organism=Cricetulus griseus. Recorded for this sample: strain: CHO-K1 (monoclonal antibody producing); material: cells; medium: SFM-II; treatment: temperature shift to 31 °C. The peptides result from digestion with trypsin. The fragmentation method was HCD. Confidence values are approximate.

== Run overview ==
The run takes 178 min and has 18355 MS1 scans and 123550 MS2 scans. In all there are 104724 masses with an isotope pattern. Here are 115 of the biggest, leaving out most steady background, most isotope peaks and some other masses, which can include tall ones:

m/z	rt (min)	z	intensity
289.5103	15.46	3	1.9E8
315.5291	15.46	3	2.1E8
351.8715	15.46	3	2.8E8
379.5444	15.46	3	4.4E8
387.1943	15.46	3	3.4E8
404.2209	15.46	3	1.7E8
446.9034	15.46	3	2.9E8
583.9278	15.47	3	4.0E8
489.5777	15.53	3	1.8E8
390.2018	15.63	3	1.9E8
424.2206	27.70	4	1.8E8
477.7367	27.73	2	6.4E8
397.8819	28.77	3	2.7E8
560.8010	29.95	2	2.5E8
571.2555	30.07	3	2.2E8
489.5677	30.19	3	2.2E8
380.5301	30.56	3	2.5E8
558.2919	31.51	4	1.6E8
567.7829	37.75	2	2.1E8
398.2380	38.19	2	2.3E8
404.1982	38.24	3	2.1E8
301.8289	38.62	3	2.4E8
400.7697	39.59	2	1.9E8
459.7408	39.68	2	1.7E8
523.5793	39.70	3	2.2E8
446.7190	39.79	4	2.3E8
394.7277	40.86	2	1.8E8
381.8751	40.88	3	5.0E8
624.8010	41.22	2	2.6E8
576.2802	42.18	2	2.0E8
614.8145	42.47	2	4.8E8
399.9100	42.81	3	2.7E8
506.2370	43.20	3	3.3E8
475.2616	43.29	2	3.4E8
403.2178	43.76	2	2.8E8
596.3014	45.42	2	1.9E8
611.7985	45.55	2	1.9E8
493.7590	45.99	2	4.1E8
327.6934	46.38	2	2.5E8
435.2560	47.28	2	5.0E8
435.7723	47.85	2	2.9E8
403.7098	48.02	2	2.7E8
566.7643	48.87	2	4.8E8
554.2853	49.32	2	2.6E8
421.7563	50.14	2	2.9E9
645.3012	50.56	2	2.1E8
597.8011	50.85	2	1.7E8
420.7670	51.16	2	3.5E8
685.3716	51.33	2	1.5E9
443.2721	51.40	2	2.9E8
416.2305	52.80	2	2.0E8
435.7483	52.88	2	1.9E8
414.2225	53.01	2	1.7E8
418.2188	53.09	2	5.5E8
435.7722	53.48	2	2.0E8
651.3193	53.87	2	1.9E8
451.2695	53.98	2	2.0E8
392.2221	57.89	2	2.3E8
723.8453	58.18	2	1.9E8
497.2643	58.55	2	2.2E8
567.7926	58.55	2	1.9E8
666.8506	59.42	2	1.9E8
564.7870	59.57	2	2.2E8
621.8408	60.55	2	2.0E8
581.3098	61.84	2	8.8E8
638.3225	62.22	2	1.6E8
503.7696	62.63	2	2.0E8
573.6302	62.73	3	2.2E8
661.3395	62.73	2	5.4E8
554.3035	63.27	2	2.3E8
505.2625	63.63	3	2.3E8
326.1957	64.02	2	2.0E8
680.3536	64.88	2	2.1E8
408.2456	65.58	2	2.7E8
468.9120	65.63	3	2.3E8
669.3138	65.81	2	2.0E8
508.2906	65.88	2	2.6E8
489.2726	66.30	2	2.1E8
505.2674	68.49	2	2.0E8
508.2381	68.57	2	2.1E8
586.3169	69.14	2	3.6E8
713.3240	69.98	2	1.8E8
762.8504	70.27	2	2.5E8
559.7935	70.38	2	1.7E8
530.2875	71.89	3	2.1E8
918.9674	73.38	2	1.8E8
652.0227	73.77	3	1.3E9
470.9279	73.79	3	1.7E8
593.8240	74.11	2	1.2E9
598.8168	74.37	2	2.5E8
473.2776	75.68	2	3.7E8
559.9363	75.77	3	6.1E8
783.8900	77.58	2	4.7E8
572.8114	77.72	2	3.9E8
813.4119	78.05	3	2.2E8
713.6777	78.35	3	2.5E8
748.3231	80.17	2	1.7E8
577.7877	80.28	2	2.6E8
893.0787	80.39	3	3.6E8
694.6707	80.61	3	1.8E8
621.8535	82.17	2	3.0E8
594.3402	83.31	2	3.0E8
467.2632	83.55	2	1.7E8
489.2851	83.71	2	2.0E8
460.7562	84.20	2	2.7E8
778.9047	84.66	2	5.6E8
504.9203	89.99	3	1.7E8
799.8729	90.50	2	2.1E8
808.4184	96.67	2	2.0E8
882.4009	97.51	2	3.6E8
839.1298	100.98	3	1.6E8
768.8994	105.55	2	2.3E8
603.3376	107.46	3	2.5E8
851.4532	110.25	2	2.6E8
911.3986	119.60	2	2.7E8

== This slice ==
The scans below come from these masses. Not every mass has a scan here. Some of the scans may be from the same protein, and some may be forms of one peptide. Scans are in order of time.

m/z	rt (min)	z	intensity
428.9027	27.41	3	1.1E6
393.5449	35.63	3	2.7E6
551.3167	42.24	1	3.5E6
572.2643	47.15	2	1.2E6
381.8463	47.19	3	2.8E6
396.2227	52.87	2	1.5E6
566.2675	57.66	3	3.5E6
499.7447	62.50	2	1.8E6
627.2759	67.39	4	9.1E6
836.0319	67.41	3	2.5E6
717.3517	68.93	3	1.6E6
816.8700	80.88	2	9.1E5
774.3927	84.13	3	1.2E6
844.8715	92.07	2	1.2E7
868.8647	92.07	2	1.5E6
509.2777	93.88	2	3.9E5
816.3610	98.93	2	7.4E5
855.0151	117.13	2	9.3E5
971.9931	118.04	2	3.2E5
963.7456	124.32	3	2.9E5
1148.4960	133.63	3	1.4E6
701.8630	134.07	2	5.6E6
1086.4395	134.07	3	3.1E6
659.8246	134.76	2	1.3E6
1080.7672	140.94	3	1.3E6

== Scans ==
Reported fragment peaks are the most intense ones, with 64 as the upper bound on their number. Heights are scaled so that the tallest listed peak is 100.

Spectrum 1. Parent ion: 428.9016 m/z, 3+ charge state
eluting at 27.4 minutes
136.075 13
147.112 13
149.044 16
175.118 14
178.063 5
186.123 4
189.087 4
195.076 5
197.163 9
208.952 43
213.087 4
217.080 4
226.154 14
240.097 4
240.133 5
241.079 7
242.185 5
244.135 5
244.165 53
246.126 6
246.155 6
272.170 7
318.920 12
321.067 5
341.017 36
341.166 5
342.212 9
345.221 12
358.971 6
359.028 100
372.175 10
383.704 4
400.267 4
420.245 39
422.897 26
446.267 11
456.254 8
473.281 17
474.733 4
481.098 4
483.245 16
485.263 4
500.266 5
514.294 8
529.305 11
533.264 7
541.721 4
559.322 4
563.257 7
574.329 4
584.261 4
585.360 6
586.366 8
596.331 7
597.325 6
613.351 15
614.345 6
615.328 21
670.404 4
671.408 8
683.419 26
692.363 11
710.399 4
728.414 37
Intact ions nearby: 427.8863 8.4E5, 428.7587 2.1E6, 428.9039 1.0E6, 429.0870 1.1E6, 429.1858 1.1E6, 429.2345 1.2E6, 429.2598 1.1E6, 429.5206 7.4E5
Proposed peptide: QESEKPLQVAR - 99%
From: Myeloid differentiation primary response protein MyD88 (Myd88, G3HQV3)
Ions assigned: y1+ = 175.118; b2-H2O+ = 240.097; b2-NH3+ = 241.079; y2+ = 246.155; b6-H2O++ = 341.166; y6++ = 342.212; y3+ = 345.221; precursor-H2O+++ = 422.897; y4-NH3+ = 456.254; y4+ = 473.281; y9++ = 514.294; b5-H2O+ = 584.261; y5+ = 586.366; y6+ = 683.419
Probably co-isolated: KLEEIPK, 2+, precursor 428.76. Ions: y1+ = 147.112; b2+ = 242.185; y2+ = 244.165; b4+ = 500.266; b5+ = 613.351; y5+ = 615.328; y6+ = 728.414

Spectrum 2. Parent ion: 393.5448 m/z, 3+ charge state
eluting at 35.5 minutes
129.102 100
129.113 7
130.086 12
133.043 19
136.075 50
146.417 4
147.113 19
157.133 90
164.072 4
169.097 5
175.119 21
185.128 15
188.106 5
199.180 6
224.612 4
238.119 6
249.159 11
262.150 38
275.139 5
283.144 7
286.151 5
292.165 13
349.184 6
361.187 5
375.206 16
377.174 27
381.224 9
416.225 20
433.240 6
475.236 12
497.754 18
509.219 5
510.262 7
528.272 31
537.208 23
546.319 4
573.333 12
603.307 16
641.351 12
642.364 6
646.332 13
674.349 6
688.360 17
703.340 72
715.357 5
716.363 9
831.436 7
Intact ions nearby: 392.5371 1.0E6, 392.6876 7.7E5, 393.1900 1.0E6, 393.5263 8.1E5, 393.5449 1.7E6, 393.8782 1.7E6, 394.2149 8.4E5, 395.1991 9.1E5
Proposed peptide: AIYKGPSSPMK - 99%
From: Catechol O-methyltransferase (Comt, G3HEP7)
Ions assigned: y1-H2O+ = 129.102; y1-NH3+ = 130.086; imm Y = 136.075; y1+ = 147.113; a2+ = 157.133; b2+ = 185.128; y3++ = 188.106; y5++ = 275.139; internal-YK = 292.165; internal-YKG = 349.184; y3+ = 375.206; y8++ = 416.225; y9++ = 497.754; y6+ = 646.332; y7+ = 703.340; y8+ = 831.436

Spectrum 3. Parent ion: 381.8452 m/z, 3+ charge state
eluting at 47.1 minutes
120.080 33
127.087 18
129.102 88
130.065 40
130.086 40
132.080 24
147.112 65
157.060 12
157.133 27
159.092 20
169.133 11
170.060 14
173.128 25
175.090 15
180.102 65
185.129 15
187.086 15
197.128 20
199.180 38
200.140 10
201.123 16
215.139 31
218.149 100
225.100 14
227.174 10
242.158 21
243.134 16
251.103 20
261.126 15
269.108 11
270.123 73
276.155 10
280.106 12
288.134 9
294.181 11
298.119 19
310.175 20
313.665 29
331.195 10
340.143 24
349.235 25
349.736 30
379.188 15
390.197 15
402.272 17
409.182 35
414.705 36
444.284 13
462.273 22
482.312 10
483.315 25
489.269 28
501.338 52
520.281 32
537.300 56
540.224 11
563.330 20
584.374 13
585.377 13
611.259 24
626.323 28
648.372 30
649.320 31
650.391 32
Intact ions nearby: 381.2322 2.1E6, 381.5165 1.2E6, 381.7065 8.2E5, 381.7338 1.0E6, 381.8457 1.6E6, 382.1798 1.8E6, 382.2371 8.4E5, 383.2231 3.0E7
Proposed peptide: EWAMHVGDAK - 99%
From: Catechol O-methyltransferase (Comt, G3HEP7)
Ions assigned: y1-H2O+ = 129.102; y1-NH3+ = 130.086; y1+ = 147.112; imm W = 159.092; y4-NH3++ = 187.086; y2-H2O+ = 200.140; y2-NH3+ = 201.123; y2+ = 218.149; a2+ = 288.134; b2-H2O+ = 298.119; y6++ = 313.665; internal-AMH = 340.143; y7++ = 379.188; y4+ = 390.197; internal-HVGD = 409.182; y8++ = 414.705; y5+ = 489.269; y6+ = 626.323

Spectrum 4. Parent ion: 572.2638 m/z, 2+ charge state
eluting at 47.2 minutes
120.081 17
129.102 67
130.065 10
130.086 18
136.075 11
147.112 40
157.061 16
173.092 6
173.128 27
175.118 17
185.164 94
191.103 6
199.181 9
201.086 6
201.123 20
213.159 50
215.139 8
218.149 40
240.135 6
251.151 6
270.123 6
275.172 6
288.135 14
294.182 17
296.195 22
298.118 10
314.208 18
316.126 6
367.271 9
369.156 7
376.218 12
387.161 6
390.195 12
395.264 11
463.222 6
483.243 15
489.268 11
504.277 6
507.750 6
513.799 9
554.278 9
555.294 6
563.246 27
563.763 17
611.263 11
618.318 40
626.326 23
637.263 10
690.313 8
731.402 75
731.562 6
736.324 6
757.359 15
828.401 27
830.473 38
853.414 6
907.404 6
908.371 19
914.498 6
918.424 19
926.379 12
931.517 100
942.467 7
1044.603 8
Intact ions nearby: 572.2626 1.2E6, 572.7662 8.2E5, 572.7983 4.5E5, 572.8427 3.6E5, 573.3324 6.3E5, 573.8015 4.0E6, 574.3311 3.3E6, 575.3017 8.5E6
The same neutral mass as scan 3, in a different charge state and at about the same time. Shared peaks include that scan's y1+, y2+, y4+, y5+ and y6+.
Proposed peptide: EWAMHVGDAK - 99%
From: Catechol O-methyltransferase (Comt, G3HEP7)
Ions assigned: y1-H2O+ = 129.102; y1-NH3+ = 130.086; y1+ = 147.112; y2-NH3+ = 201.123; y2+ = 218.149; a2+ = 288.135; b2-H2O+ = 298.118; b2+ = 316.126; b3-H2O+ = 369.156; b3+ = 387.161; y4+ = 390.195; y5+ = 489.268; y9++ = 507.750; precursor-NH3++ = 563.763; y6+ = 626.326; b5-H2O+ = 637.263; b6-H2O+ = 736.324; y7+ = 757.359; y8+ = 828.401; b8-H2O+ = 908.371; b8+ = 926.379
Probably co-isolated: VLTVINQTQK, 2+, precursor 572.34. Ions: b2+ = 213.159; y2+ = 275.172; b3+ = 314.208; y3+ = 376.218; y4+ = 504.277; y5+ = 618.318; y6+ = 731.402; y7+ = 830.473; y8+ = 931.517; y9+ = 1044.603

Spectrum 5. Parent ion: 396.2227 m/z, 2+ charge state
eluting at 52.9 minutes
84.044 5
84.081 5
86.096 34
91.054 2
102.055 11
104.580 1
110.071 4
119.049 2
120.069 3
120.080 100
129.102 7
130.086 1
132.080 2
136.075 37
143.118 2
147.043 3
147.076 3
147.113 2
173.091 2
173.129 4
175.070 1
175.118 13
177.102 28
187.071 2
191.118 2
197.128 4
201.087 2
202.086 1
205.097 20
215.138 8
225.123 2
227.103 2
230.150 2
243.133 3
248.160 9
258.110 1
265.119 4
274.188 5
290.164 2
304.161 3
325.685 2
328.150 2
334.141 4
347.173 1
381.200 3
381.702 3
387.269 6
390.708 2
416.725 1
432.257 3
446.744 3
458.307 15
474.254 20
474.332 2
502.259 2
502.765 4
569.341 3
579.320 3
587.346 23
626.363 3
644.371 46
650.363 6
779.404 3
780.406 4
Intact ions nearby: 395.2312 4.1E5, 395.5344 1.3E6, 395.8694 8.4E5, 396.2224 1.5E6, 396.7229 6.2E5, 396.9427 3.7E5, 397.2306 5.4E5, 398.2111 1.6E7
Proposed peptide: FGEALVR - 99%
From: Calumenin (I79_003123, G3GZ90)
Ions assigned: imm E-H2O = 84.044; imm L/I = 86.096; imm E = 102.055; imm F = 120.080; internal-EA-CO = 173.091; y1+ = 175.118; a2+ = 177.102; internal-GE = 187.071; internal-EA = 201.087; b2+ = 205.097; internal-GEA = 258.110; y2+ = 274.188; b3+ = 334.141; y3+ = 387.269; y4+ = 458.307; y5-H2O+ = 569.341; y5+ = 587.346; y6-H2O+ = 626.363; y6+ = 644.371

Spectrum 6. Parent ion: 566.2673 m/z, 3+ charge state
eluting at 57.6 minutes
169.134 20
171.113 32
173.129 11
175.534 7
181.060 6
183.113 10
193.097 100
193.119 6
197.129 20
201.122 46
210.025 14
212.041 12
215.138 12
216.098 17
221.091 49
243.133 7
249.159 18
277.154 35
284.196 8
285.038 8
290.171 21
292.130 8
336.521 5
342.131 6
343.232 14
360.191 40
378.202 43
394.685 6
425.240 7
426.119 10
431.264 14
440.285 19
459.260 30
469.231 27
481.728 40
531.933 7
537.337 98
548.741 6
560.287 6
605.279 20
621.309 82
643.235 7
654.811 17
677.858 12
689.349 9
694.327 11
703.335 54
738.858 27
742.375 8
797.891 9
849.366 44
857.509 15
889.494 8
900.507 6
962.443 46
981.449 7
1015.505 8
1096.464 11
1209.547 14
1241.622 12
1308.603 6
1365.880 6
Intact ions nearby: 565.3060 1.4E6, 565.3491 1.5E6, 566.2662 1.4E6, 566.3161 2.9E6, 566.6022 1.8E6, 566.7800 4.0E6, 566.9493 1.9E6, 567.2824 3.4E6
Proposed peptide: not identified

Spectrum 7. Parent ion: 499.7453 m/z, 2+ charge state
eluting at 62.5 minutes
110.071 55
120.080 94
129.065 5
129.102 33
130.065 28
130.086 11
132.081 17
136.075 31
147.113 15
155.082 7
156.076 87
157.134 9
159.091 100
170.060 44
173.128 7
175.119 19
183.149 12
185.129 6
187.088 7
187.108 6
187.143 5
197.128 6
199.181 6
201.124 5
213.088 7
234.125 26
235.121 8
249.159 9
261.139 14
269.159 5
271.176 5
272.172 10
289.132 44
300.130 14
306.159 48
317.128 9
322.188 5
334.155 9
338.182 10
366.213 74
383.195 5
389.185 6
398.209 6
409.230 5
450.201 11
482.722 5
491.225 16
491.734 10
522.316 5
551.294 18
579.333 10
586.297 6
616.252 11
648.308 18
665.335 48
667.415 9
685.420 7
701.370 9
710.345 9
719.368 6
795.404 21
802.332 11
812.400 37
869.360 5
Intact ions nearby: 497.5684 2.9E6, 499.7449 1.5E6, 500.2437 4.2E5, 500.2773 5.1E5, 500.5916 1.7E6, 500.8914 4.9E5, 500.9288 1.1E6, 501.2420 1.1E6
Proposed peptide: WFNGQPIH - 99%
From: Splicing factor U2AF 35 kDa subunit isoform X4 (U2af1, A0A8C2LDR2)
Ions assigned: imm H = 110.071; imm F = 120.080; y1+ = 156.076; imm W = 159.091; y2+ = 269.159; internal-NGQ = 300.130; a2+ = 306.159; b2+ = 334.155; y3+ = 366.213; precursor-NH3++ = 491.225; y5+ = 551.294; b5-NH3+ = 616.252; y6-NH3+ = 648.308; y6+ = 665.335; y7+ = 812.400

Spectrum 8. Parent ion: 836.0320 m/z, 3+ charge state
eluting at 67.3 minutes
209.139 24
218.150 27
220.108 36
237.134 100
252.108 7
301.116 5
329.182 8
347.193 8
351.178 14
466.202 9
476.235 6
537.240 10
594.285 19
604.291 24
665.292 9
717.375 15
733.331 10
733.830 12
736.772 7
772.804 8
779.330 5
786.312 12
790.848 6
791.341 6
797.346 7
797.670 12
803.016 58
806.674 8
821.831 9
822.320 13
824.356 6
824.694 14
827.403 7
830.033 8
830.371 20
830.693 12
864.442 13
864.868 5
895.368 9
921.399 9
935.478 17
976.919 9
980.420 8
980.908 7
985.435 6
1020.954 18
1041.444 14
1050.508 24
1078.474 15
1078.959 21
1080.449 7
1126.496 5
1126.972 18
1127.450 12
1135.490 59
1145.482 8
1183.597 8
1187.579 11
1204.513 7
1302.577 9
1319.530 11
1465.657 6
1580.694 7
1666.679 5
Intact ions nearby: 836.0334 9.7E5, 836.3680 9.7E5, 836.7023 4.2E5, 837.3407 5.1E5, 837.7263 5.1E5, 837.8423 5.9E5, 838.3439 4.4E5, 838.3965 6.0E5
Proposed peptide: VHNDAQNFDYDHDAFLGAEEAK - 99%
From: Calumenin (I79_003123, G3GZ90)
Ions assigned: a2+ = 209.139; y2+ = 218.150; b2+ = 237.134; internal-HN = 252.108; internal-NDA = 301.116; y3-H2O+ = 329.182; y3+ = 347.193; b3+ = 351.178; b4+ = 466.202; y4+ = 476.235; b5+ = 537.240; y11++ = 594.285; y6+ = 604.291; b6+ = 665.292; y7+ = 717.375; y13++ = 733.331; y13++ M+1 = 733.830; b7+ = 779.330; b13++ = 786.312; y14++ = 790.848; y21+++ = 803.016; b14++ = 821.831; precursor-H2O+++ = 830.033; precursor-NH3+++ = 830.371; y8+ = 864.442; b15++ = 895.368; y16++ = 921.399; y9+ = 935.478; y17-NH3++ = 976.919; b17++ = 980.420; y17++ = 985.435; y18++ = 1020.954; b9+ = 1041.444; y10+ = 1050.508; y19++ = 1078.474; b19++ = 1080.449; y20-H2O++ = 1126.496; y20-NH3++ = 1126.972; y20++ = 1135.490; y11+ = 1187.579; b10+ = 1204.513; y12+ = 1302.577; b11+ = 1319.530; y13+ = 1465.657; y14+ = 1580.694

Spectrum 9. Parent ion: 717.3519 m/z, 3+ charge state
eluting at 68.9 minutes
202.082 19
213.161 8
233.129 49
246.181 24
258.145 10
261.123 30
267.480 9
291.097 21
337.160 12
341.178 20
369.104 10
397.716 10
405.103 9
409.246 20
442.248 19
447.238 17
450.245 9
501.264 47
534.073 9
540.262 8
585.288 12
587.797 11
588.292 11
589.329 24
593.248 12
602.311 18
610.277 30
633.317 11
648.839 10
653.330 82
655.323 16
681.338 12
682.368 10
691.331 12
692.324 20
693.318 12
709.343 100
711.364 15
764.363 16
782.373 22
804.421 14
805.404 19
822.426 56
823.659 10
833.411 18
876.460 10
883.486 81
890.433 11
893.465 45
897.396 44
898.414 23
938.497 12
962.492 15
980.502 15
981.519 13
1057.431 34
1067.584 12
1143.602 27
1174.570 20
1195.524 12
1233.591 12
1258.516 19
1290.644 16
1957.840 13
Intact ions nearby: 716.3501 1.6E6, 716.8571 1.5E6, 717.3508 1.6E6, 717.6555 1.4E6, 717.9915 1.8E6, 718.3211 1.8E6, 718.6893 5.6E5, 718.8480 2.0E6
Proposed peptide: QAHLC(cam)VLASNC(cam)DKPMYIK at M+2 - 90%
From: a variant or close relative of 40S ribosomal protein S12 (Rps12, A0A061IHI0)
Ions assigned: b3+ = 337.160; b8++ = 447.238; b4+ = 450.245; b5-NH3+ = 593.248; b5+ = 610.277; b6-H2O+ = 691.331; b6-NH3+ = 692.324; b6+ = 709.343; b7-H2O+ = 804.421; b7-NH3+ = 805.404; b7+ = 822.426; y7-H2O+ = 876.460; b8+ = 893.465; b9-H2O+ = 962.492; b9+ = 980.502

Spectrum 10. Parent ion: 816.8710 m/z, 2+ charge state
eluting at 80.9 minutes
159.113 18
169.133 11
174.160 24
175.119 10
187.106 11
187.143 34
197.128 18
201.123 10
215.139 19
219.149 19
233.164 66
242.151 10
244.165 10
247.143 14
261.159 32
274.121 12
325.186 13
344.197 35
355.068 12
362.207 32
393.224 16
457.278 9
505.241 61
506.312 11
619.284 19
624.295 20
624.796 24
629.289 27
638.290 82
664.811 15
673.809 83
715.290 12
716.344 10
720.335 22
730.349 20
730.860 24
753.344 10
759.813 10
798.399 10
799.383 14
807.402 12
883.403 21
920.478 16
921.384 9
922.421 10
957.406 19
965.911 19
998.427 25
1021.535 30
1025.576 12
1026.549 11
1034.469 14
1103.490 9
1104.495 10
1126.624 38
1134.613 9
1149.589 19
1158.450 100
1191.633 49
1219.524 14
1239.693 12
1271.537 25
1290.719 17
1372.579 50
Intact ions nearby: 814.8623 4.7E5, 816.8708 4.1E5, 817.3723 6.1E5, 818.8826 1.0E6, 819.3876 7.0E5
Proposed peptide: FITIC(cam)DYTNPC(cam)TK - 99%
From: Myeloid differentiation primary response protein MyD88 (Myd88, G3HQV3)
Ions assigned: a2+ = 233.164; b2+ = 261.159; b3-H2O+ = 344.197; b3+ = 362.207; b4-H2O+ = 457.278; y4+ = 505.241; y5+ = 619.284; y6+ = 720.335; y7+ = 883.403; y8+ = 998.427; y9+ = 1158.450; y10+ = 1271.537; y11+ = 1372.579

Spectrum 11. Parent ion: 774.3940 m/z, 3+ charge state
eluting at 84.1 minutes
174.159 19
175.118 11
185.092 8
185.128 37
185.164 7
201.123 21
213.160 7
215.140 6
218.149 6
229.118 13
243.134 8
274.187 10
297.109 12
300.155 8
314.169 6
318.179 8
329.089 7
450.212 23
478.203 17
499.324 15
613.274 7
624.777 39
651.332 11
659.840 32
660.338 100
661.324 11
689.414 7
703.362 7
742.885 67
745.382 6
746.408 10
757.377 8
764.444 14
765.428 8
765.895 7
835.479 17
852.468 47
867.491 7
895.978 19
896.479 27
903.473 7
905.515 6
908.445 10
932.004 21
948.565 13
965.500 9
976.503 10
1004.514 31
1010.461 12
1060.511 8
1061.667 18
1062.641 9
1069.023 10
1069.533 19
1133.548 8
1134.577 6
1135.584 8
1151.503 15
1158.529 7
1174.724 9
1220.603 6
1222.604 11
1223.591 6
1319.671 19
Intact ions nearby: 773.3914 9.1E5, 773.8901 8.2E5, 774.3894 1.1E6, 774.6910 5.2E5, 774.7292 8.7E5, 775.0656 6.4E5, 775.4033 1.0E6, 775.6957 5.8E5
Proposed peptide: ALEGC(cam)SPDDTTILLAHQPLAAK - 99%
From: Transmembrane protein with metallophosphoesterase domain (Tmppe, G3H2P2)
Ions assigned: b2+ = 185.128; y2-NH3+ = 201.123; y2+ = 218.149; internal-LEG = 300.155; b3+ = 314.169; y5+ = 499.324; y7+ = 764.444; y8+ = 835.479; y16++ = 852.468; y17++ = 895.978; y17++ M+1 = 896.479; y9+ = 948.565; y19++ = 1004.514; y20-NH3++ = 1060.511; y10+ = 1061.667; y20++ = 1069.023; y20++ M+1 = 1069.533; y11+ = 1174.724

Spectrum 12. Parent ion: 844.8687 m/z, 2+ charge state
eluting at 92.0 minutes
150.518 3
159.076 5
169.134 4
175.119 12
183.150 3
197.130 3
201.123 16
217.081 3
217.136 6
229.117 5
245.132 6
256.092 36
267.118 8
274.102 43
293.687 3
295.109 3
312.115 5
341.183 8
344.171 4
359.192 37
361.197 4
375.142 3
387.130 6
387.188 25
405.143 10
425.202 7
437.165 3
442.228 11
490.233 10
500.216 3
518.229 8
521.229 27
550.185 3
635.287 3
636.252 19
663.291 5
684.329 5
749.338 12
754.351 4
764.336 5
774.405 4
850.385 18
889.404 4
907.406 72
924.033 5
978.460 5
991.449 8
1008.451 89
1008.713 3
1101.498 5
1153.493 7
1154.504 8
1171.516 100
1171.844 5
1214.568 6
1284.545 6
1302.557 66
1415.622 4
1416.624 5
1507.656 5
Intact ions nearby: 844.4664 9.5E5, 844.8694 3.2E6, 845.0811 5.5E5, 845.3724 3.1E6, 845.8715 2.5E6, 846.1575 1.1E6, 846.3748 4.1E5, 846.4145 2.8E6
Proposed peptide: GTDIMYTGTIDC(cam)WR - 99%
From: ADP/ATP translocase (Slc25a5, A0A8C2LJ81)
Ions assigned: b2+ = 159.076; y1+ = 175.119; internal-DI-CO = 201.123; internal-TD = 217.081; internal-IM-CO = 217.136; internal-DI = 229.117; internal-IM = 245.132; b3-H2O+ = 256.092; internal-MY-CO = 267.118; b3+ = 274.102; internal-MY = 295.109; y2-NH3+ = 344.171; a4+ = 359.192; y2+ = 361.197; b4+ = 387.188; a5+ = 490.233; b5-H2O+ = 500.216; b5+ = 518.229; y3+ = 521.229; y4+ = 636.252; y5+ = 749.338; y6+ = 850.385; y7-H2O+ = 889.404; y7+ = 907.406; y8+ = 1008.451; y9+ = 1171.516; y10-H2O+ = 1284.545; y10+ = 1302.557

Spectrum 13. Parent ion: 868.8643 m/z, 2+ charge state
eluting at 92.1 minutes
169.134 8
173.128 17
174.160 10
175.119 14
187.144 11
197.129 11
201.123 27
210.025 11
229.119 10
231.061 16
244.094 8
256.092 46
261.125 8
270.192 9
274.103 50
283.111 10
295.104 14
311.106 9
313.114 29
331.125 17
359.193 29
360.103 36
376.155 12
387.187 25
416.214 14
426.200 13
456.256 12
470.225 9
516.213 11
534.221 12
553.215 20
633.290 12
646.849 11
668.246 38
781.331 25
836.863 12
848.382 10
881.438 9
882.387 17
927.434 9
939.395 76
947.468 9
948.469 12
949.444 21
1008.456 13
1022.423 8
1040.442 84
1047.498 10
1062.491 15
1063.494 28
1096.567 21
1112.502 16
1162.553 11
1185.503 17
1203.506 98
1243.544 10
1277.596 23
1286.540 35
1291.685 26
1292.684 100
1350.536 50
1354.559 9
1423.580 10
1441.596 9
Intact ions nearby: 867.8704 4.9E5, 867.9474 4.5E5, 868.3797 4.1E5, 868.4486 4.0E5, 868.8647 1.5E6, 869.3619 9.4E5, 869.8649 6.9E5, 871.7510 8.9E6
Against scan 12, the neutral mass is about 47.99 Da heavier. Shared peaks include scan 12's b3+, b4+ and y1+. Shifted by that mass: scan 12's y10+ to 1350.536.
Proposed peptide: GTDIM(ox)YTGTIDC(cam)W(diox)R - 90%
From: ADP/ATP translocase (Slc25a5, A0A8C2LJ81)
Ions assigned: y1+ = 175.119; internal-DI-CO = 201.123; internal-DI = 229.119; b3-H2O+ = 256.092; internal-IM(ox) = 261.125; b3+ = 274.103; internal-M(ox)Y-CO = 283.111; internal-M(ox)Y = 311.106; a4+ = 359.193; y2-NH3+ = 376.155; b4+ = 387.187; b5-CH4SO+ = 470.225; b5-H2O+ = 516.213; b5+ = 534.221; y3+ = 553.215; b6-CH4SO+ = 633.290; y4+ = 668.246; y5+ = 781.331; precursor-CH4SO++ = 836.863; y6+ = 882.387; y7+ = 939.395; y8-H2O+ = 1022.423; y8+ = 1040.442; y9-H2O+ = 1185.503; y9+ = 1203.506; y10-CH4SO+ = 1286.540; y10+ = 1350.536

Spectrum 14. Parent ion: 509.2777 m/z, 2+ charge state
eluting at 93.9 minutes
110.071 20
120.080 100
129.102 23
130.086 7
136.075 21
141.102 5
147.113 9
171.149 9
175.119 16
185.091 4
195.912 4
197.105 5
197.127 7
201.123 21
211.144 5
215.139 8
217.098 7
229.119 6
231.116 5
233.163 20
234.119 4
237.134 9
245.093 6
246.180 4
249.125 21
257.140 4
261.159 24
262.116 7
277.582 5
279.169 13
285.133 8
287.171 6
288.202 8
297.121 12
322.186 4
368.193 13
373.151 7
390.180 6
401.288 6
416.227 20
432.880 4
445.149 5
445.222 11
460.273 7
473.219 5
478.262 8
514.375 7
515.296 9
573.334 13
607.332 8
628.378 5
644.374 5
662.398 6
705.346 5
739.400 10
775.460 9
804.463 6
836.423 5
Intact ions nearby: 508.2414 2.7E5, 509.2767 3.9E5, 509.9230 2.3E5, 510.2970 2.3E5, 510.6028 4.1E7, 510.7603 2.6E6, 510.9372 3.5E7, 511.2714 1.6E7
Proposed peptide: FNQLVHFL - 80%
From: ATP-dependent RNA helicase (Ddx55, G3HX41), if the peptide is right
Ions assigned: imm H = 110.071; imm F = 120.080; a2+ = 234.119; b2-NH3+ = 245.093; y2-H2O+ = 261.159; b2+ = 262.116; y2+ = 279.169; b3-NH3+ = 373.151; b3+ = 390.180; y3+ = 416.227; y4+ = 515.296; y5+ = 628.378

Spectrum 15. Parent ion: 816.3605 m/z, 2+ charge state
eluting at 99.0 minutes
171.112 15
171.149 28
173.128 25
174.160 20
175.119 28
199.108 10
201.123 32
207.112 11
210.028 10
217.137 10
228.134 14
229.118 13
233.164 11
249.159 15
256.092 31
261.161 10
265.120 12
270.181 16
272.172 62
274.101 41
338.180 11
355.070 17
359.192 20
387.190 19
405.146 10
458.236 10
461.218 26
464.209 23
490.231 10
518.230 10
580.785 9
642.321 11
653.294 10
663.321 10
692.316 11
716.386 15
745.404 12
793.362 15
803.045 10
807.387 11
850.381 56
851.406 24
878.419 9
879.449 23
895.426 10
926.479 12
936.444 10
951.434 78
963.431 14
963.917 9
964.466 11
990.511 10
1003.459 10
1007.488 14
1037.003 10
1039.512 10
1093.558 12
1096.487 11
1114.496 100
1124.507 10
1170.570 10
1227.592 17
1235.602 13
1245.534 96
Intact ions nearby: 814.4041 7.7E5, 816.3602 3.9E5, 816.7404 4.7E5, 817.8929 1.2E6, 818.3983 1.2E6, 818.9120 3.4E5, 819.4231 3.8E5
Against scan 12, the neutral mass is about 57.02 Da lighter. Recurring here: scan 12's b3+, b4+, b5+ and y1+. Shifted by that mass: that scan's y3+ to 464.209, y5+ to 692.316, y6+ to 793.362, y7+ to 850.381, y8+ to 951.434.
Proposed peptide: GTDIMYTGTIDCWR - 99%
From: ADP/ATP translocase (Slc25a5, A0A8C2LJ81)
Ions assigned: y1+ = 175.119; internal-DI-CO = 201.123; internal-DI = 229.118; b3-H2O+ = 256.092; internal-YT = 265.120; b3+ = 274.101; a4+ = 359.192; b4+ = 387.190; y3+ = 464.209; a5+ = 490.231; b5+ = 518.230; y5+ = 692.316; y6+ = 793.362; y7+ = 850.381; y8+ = 951.434; y9-H2O+ = 1096.487; y9+ = 1114.496; y10+ = 1245.534

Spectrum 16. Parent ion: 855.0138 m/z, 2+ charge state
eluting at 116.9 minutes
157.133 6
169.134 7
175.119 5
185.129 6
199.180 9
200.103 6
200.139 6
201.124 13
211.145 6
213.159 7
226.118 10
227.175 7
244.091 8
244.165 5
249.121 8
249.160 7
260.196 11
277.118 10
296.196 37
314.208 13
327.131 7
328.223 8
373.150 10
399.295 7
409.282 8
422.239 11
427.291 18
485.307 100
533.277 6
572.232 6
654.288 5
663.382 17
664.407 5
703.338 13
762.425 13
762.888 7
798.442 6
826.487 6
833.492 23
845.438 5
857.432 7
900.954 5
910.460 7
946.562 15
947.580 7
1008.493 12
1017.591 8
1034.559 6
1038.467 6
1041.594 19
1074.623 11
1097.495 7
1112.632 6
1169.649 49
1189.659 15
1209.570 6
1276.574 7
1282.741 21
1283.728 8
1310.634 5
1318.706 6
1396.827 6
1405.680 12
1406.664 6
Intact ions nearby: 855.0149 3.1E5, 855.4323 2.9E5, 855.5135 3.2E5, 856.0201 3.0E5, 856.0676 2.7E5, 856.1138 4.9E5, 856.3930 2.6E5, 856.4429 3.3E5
Proposed peptide: VTILLGASQDLIPQLK - 99%
From: Catechol O-methyltransferase (Comt, G3HEP7)
Ions assigned: internal-IL-CO = 199.180; b2+ = 201.124; internal-IP = 211.145; internal-PQ = 226.118; internal-IL = 227.175; internal-QD = 244.091; y2+ = 260.196; b3-H2O+ = 296.196; b3+ = 314.208; internal-TIL = 328.223; a4+ = 399.295; b4-H2O+ = 409.282; b4+ = 427.291; y4+ = 485.307; y9+ = 1041.594; y10+ = 1112.632; y11+ = 1169.649; y12+ = 1282.741
Probably co-isolated: EFNEDGALAVLQQFK, 2+, precursor 854.93. Ions: b2+ = 277.118; y3+ = 422.239; y5+ = 663.382; y7+ = 833.492; y10+ = 1074.623; y11+ = 1189.659; y12+ = 1318.706

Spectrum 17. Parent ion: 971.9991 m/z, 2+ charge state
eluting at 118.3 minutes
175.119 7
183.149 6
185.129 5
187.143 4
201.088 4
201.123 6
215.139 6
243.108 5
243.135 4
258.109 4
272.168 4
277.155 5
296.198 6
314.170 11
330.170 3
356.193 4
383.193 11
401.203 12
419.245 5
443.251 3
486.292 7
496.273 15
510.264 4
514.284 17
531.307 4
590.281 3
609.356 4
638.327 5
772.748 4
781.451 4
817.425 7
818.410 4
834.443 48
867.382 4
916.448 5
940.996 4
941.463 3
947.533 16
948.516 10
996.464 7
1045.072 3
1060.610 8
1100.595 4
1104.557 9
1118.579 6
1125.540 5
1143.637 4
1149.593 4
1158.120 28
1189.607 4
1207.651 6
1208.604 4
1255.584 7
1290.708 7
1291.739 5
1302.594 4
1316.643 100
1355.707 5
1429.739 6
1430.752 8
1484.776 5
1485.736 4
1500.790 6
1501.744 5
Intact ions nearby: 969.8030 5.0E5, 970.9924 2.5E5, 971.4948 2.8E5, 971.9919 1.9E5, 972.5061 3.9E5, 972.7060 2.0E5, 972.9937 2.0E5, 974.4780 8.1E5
Proposed peptide: LSLEAIPDTVNLEEPFR - 85%
From: Trafficking protein particle complex subunit 13 (H671_2g5685, A0A061ILR2)
Ions assigned: y1+ = 175.119; b2+ = 201.123; b3-H2O+ = 296.198; internal-LEA = 314.170; internal-SLEA = 401.203; y3+ = 419.245; b4+ = 443.251; a5+ = 486.292; b5-H2O+ = 496.273; b5+ = 514.284; b6-H2O+ = 609.356; y9+ = 1104.557; y11+ = 1316.643; y12+ = 1429.739; y12+ M+1 = 1430.752; y13+ = 1500.790

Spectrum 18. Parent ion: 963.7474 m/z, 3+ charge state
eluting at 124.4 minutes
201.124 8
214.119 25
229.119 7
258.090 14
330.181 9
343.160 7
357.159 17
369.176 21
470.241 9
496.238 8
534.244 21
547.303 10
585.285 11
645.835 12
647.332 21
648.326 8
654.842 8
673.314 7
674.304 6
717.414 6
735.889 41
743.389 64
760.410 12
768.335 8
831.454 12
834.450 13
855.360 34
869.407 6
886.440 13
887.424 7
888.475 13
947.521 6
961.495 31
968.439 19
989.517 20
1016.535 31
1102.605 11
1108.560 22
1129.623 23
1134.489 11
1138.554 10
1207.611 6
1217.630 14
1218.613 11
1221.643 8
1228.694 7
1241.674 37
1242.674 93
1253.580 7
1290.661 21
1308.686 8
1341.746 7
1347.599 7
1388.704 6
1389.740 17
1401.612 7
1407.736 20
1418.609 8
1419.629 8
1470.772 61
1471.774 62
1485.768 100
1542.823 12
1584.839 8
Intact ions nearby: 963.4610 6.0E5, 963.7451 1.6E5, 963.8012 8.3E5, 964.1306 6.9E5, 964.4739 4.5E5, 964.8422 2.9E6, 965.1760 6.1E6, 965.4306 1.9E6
Proposed peptide: NVESQWQEFDMNQDGLISWDEYR - 90%
From: Calumenin (I79_003123, G3GZ90)
Ions assigned: b2+ = 214.119; b3+ = 343.160; y5+ = 768.335; y6+ = 855.360; y7+ = 968.439; y9+ = 1138.554; y10+ = 1253.580

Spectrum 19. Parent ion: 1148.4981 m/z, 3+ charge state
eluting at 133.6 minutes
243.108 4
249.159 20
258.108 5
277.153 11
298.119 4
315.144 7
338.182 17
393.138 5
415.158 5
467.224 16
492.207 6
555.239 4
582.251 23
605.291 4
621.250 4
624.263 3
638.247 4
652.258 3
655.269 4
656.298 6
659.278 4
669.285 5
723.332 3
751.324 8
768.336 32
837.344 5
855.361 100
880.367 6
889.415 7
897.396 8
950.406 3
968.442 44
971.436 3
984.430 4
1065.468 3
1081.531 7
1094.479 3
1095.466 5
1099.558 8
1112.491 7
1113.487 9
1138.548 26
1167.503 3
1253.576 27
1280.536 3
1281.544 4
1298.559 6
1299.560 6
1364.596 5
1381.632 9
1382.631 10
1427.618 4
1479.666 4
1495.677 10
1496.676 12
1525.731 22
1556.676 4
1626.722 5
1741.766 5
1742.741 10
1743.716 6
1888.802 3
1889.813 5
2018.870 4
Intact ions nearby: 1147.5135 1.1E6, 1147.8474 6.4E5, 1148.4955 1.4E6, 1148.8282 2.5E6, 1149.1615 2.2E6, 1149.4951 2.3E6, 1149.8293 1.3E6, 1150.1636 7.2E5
Against scan 18, the neutral mass is about 554.25 Da heavier. Recurring here: scan 18's y5+, y6+, y7+, y9+ and y10+. Shifted by that mass: scan 18's b3+ to 897.396 (b7+ here).
Proposed peptide: YIYDNVESQWQEFDMNQDGLISWDEYR - 99%
From: Calumenin (I79_003123, G3GZ90)
Ions assigned: internal-NQ = 243.108; a2+ = 249.159; internal-QE = 258.108; b2+ = 277.153; internal-QW = 315.144; y2+ = 338.182; internal-YDN = 393.138; internal-NQDG = 415.158; y3+ = 467.224; internal-YDNV = 492.207; b4+ = 555.239; y4+ = 582.251; b5-NH3+ = 652.258; b5+ = 669.285; b6-NH3+ = 751.324; y5+ = 768.336; y6-H2O+ = 837.344; y6+ = 855.361; b7-NH3+ = 880.367; b7+ = 897.396; y7+ = 968.442; b8+ = 984.430; y8+ = 1081.531; b9-H2O+ = 1094.479; b9-NH3+ = 1095.466; b9+ = 1112.491; b9+ M+1 = 1113.487; y9+ = 1138.548; y10+ = 1253.576; b10-H2O+ = 1280.536; b10-NH3+ = 1281.544; b10+ = 1298.559; b10+ M+1 = 1299.560; y11-NH3+ = 1364.596; y11+ = 1381.632; y11+ M+1 = 1382.631; y12+ = 1495.677; y12+ M+1 = 1496.676; y13+ = 1626.722; y14+ = 1741.766; y15+ = 1888.802; y15+ M+1 = 1889.813

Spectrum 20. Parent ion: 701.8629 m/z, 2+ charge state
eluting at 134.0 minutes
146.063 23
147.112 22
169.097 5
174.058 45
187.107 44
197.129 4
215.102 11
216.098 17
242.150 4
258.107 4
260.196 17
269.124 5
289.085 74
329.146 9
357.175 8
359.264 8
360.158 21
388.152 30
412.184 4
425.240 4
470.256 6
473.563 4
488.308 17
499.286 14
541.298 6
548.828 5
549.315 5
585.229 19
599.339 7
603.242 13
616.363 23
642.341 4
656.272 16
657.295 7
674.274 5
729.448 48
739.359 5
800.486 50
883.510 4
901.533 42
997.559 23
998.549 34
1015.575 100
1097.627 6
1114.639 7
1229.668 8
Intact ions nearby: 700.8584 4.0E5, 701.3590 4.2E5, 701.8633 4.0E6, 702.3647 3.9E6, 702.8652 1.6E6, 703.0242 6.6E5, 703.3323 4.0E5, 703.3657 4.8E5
Proposed peptide: (ac)-MDVNTALQEVLK - 99%
From: 40S ribosomal protein S12 (Rps12, A0A061IHI0)
Ions assigned: a1+ = 146.063; y1+ = 147.112; b1+ = 174.058; internal-DV-CO = 187.107; internal-DV = 215.102; internal-NT = 216.098; internal-LQ = 242.150; internal-QE = 258.107; y2+ = 260.196; b2+ = 289.085; internal-DVN = 329.146; internal-QEV = 357.175; y3+ = 359.264; a3+ = 360.158; b3+ = 388.152; y4+ = 488.308; y9-H2O++ = 499.286; y10-NH3++ = 549.315; b5-H2O+ = 585.229; y5-NH3+ = 599.339; b5+ = 603.242; y5+ = 616.363; b6-H2O+ = 656.272; b6+ = 674.274; y6+ = 729.448; y7+ = 800.486; y8+ = 901.533; y9-H2O+ = 997.559; y9-NH3+ = 998.549; y9+ = 1015.575; y10+ = 1114.639; y11+ = 1229.668

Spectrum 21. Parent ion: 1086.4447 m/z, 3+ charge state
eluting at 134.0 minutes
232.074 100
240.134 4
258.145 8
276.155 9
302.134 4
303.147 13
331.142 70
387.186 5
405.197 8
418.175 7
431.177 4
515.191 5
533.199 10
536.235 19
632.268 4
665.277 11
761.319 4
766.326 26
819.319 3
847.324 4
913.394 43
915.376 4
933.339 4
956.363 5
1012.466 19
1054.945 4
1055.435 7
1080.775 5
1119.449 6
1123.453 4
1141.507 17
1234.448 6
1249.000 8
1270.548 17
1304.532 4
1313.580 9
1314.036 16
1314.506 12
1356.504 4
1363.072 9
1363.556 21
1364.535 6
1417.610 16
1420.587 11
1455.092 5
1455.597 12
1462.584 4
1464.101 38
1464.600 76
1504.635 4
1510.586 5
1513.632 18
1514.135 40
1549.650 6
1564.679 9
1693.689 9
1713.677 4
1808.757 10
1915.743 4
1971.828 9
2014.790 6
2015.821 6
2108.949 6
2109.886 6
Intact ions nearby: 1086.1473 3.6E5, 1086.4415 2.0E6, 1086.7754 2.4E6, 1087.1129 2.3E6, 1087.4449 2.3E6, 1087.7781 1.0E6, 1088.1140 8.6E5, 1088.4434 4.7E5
Proposed peptide: C(cam)AVSDVEMQEHYDEFFEEVFTEMEEK - 99%
From: Splicing factor U2AF 35 kDa subunit isoform X4 (U2af1, A0A8C2LDR2)
Ions assigned: b2+ = 232.074; y2-H2O+ = 258.145; y2+ = 276.155; internal-VSD = 302.134; a3+ = 303.147; b3+ = 331.142; y3-H2O+ = 387.186; y3+ = 405.197; b4+ = 418.175; internal-SDVE = 431.177; b5-H2O+ = 515.191; b5+ = 533.199; y4+ = 536.235; b6+ = 632.268; y5+ = 665.277; b7+ = 761.319; y6+ = 766.326; b14++ = 847.324; y7+ = 913.394; y8+ = 1012.466; y16++ = 1054.945; precursor-NH3+++ = 1080.775; y17++ = 1119.449; b18++ = 1123.453; y9+ = 1141.507; y19++ = 1249.000; y10+ = 1270.548; y20-H2O++ = 1304.532; y21++ = 1363.072; y11+ = 1417.610; y22++ = 1420.587; y23-H2O++ = 1455.092; y23-NH3++ = 1455.597; y23++ = 1464.101; y23++ M+1 = 1464.600; y24-H2O++ = 1504.635; y24++ = 1513.632; y24++ M+1 = 1514.135; y12+ = 1564.679; y14+ = 1808.757; y15+ = 1971.828

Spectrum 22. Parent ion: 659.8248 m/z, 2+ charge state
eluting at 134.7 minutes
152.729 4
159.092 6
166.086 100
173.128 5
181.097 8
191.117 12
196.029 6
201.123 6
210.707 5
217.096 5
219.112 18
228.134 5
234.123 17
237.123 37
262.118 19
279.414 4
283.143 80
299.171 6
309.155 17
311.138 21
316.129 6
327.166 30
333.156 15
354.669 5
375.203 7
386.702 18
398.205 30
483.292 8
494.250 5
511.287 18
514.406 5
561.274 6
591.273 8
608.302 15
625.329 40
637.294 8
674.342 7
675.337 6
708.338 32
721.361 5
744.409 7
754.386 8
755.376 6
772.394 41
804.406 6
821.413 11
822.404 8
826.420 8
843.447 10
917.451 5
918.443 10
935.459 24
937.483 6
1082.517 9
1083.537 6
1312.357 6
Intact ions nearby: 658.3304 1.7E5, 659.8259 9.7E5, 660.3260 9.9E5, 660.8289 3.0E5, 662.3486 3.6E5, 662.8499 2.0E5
Proposed peptide: YFPTQALNFAF - 99%
From: ADP/ATP translocase (Slc25a5, A0A8C2LJ81)
Ions assigned: y1+ = 166.086; y2-H2O+ = 219.112; internal-LN = 228.134; internal-NF-CO = 234.123; y2+ = 237.123; internal-NF = 262.118; a2+ = 283.143; internal-ALN = 299.171; internal-PTQ-H2O = 309.155; b2+ = 311.138; internal-PTQ = 327.166; internal-NFA = 333.156; internal-LNF = 375.203; internal-PTQA = 398.205; internal-PTQAL = 511.287; internal-PTQALN = 625.329; b5+ = 637.294; b6+ = 708.338; b7+ = 821.413; b8-H2O+ = 917.451; b8-NH3+ = 918.443; b8+ = 935.459; b9+ = 1082.517

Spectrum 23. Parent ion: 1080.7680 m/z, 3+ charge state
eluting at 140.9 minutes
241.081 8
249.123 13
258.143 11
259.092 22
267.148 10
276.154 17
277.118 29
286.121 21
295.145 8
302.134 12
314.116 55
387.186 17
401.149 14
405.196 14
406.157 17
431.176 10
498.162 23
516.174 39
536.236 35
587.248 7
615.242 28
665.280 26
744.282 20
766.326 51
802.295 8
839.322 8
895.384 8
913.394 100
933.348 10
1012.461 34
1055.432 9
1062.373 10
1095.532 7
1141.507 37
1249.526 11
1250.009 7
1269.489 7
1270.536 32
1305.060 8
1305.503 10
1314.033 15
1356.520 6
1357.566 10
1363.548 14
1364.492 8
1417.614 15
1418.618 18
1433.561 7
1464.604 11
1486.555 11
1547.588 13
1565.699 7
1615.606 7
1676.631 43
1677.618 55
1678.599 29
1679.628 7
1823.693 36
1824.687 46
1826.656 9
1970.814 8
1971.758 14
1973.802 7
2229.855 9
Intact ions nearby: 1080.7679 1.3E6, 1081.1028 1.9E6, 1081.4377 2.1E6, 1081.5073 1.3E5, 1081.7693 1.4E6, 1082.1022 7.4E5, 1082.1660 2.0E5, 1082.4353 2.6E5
Relative to scan 21, this peptide measures about 17.03 Da lighter. Recurring here: that scan's y4+, y5+, y6+, y7+, y8+, y9+, y10+ and y11+. Moved by the same mass: that scan's b3+ to 314.116, b4+ to 401.149, b5+ to 516.174, b6+ to 615.242, b7+ to 744.282.
Proposed peptide: C(pyrocam)AVSDVEMQEHYDEFFEEVFTEMEEK - 70%
From: Splicing factor U2AF 35 kDa subunit isoform X4 (U2af1, A0A8C2LDR2), if the peptide is right
Ions assigned: internal-EE-H2O = 241.081; internal-FT = 249.123; y2-H2O+ = 258.143; internal-EE = 259.092; internal-FF-CO = 267.148; y2+ = 276.154; internal-EF = 277.118; a3+ = 286.121; internal-FF = 295.145; internal-VSD = 302.134; b3+ = 314.116; y3-H2O+ = 387.186; b4+ = 401.149; y3+ = 405.196; internal-FEE = 406.157; internal-SDVE = 431.176; b5-H2O+ = 498.162; b5+ = 516.174; y4+ = 536.236; a6+ = 587.248; b6+ = 615.242; y5+ = 665.280; b7+ = 744.282; y6+ = 766.326; y7-H2O+ = 895.384; y7+ = 913.394; y8+ = 1012.461; y9+ = 1141.507; b11+ = 1269.489; y10+ = 1270.536; y11+ = 1417.614; y11+ M+1 = 1418.618; b15+ = 1823.693; b15+ M+1 = 1824.687

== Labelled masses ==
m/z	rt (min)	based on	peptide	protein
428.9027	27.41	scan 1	QESEKPLQVAR	Myd88
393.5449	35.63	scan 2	AIYKGPSSPMK	Comt
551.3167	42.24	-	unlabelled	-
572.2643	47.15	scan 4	EWAMHVGDAK	Comt
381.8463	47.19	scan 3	EWAMHVGDAK	Comt
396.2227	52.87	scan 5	FGEALVR	Calumenin (G3GZ90)
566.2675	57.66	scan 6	unlabelled	-
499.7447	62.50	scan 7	WFNGQPIH	U2af1
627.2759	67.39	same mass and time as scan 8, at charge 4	VHNDAQNFDYDHDAFLGAEEAK	Calumenin (G3GZ90)
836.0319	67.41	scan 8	VHNDAQNFDYDHDAFLGAEEAK	Calumenin (G3GZ90)
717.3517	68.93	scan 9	QAHLC(cam)VLASNC(cam)DKPMYIK at M+2	a variant or close relative of Rps12
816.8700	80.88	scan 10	FITIC(cam)DYTNPC(cam)TK	Myd88
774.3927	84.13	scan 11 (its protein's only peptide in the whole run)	ALEGC(cam)SPDDTTILLAHQPLAAK	Tmppe (rests on one peptide)
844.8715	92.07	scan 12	GTDIMYTGTIDC(cam)WR	Slc25a5
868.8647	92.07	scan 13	GTDIM(ox)YTGTIDC(cam)W(diox)R	Slc25a5
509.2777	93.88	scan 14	FNQLVHFL (uncertain)	Ddx55, if the peptide is right
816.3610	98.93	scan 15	GTDIMYTGTIDCWR	Slc25a5
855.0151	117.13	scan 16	VTILLGASQDLIPQLK	Comt
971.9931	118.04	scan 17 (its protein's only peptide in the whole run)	LSLEAIPDTVNLEEPFR	Trafficking protein particle complex subunit 13 (A0A061ILR2) (rests on one peptide)
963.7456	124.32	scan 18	NVESQWQEFDMNQDGLISWDEYR	Calumenin (G3GZ90)
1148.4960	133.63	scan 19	YIYDNVESQWQEFDMNQDGLISWDEYR	Calumenin (G3GZ90)
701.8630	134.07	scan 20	(ac)-MDVNTALQEVLK	Rps12
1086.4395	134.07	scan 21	C(cam)AVSDVEMQEHYDEFFEEVFTEMEEK	U2af1
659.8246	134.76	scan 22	YFPTQALNFAF	Slc25a5
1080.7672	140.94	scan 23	C(pyrocam)AVSDVEMQEHYDEFFEEVFTEMEEK (uncertain)	U2af1, if the peptide is right

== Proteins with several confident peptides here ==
- Scans 1 and 10: 2 peptides of Myeloid differentiation primary response protein MyD88 (Myd88, G3HQV3). These scans cover residues 123-133 and 270-282 of its 296 residues.
- Scans 2, 3, 4 and 16: 3 peptides of Catechol O-methyltransferase (Comt, G3HEP7). These scans cover residues 81-90, 156-171 and 254-264 of its 265 residues.
- Scans 5, 8, 18 and 19: 4 peptides of Calumenin (I79_003123, G3GZ90). These scans cover residues 425-446, 552-578 and 753-759 of its 763 residues.
- Scans 7 and 21: 2 peptides of Splicing factor U2AF 35 kDa subunit isoform X4 (U2af1, A0A8C2LDR2). These scans cover residues 67-92 and 134-141 of its 239 residues. Scan 23 may belong here too.
- Scans 9 and 20: 2 peptides of 40S ribosomal protein S12 (Rps12, A0A061IHI0) or of its close relatives.
- Scans 12, 13, 15 and 22: 2 peptides of ADP/ATP translocase (Slc25a5, A0A8C2LJ81). These scans cover residues 81-91 and 246-259 of its 298 residues.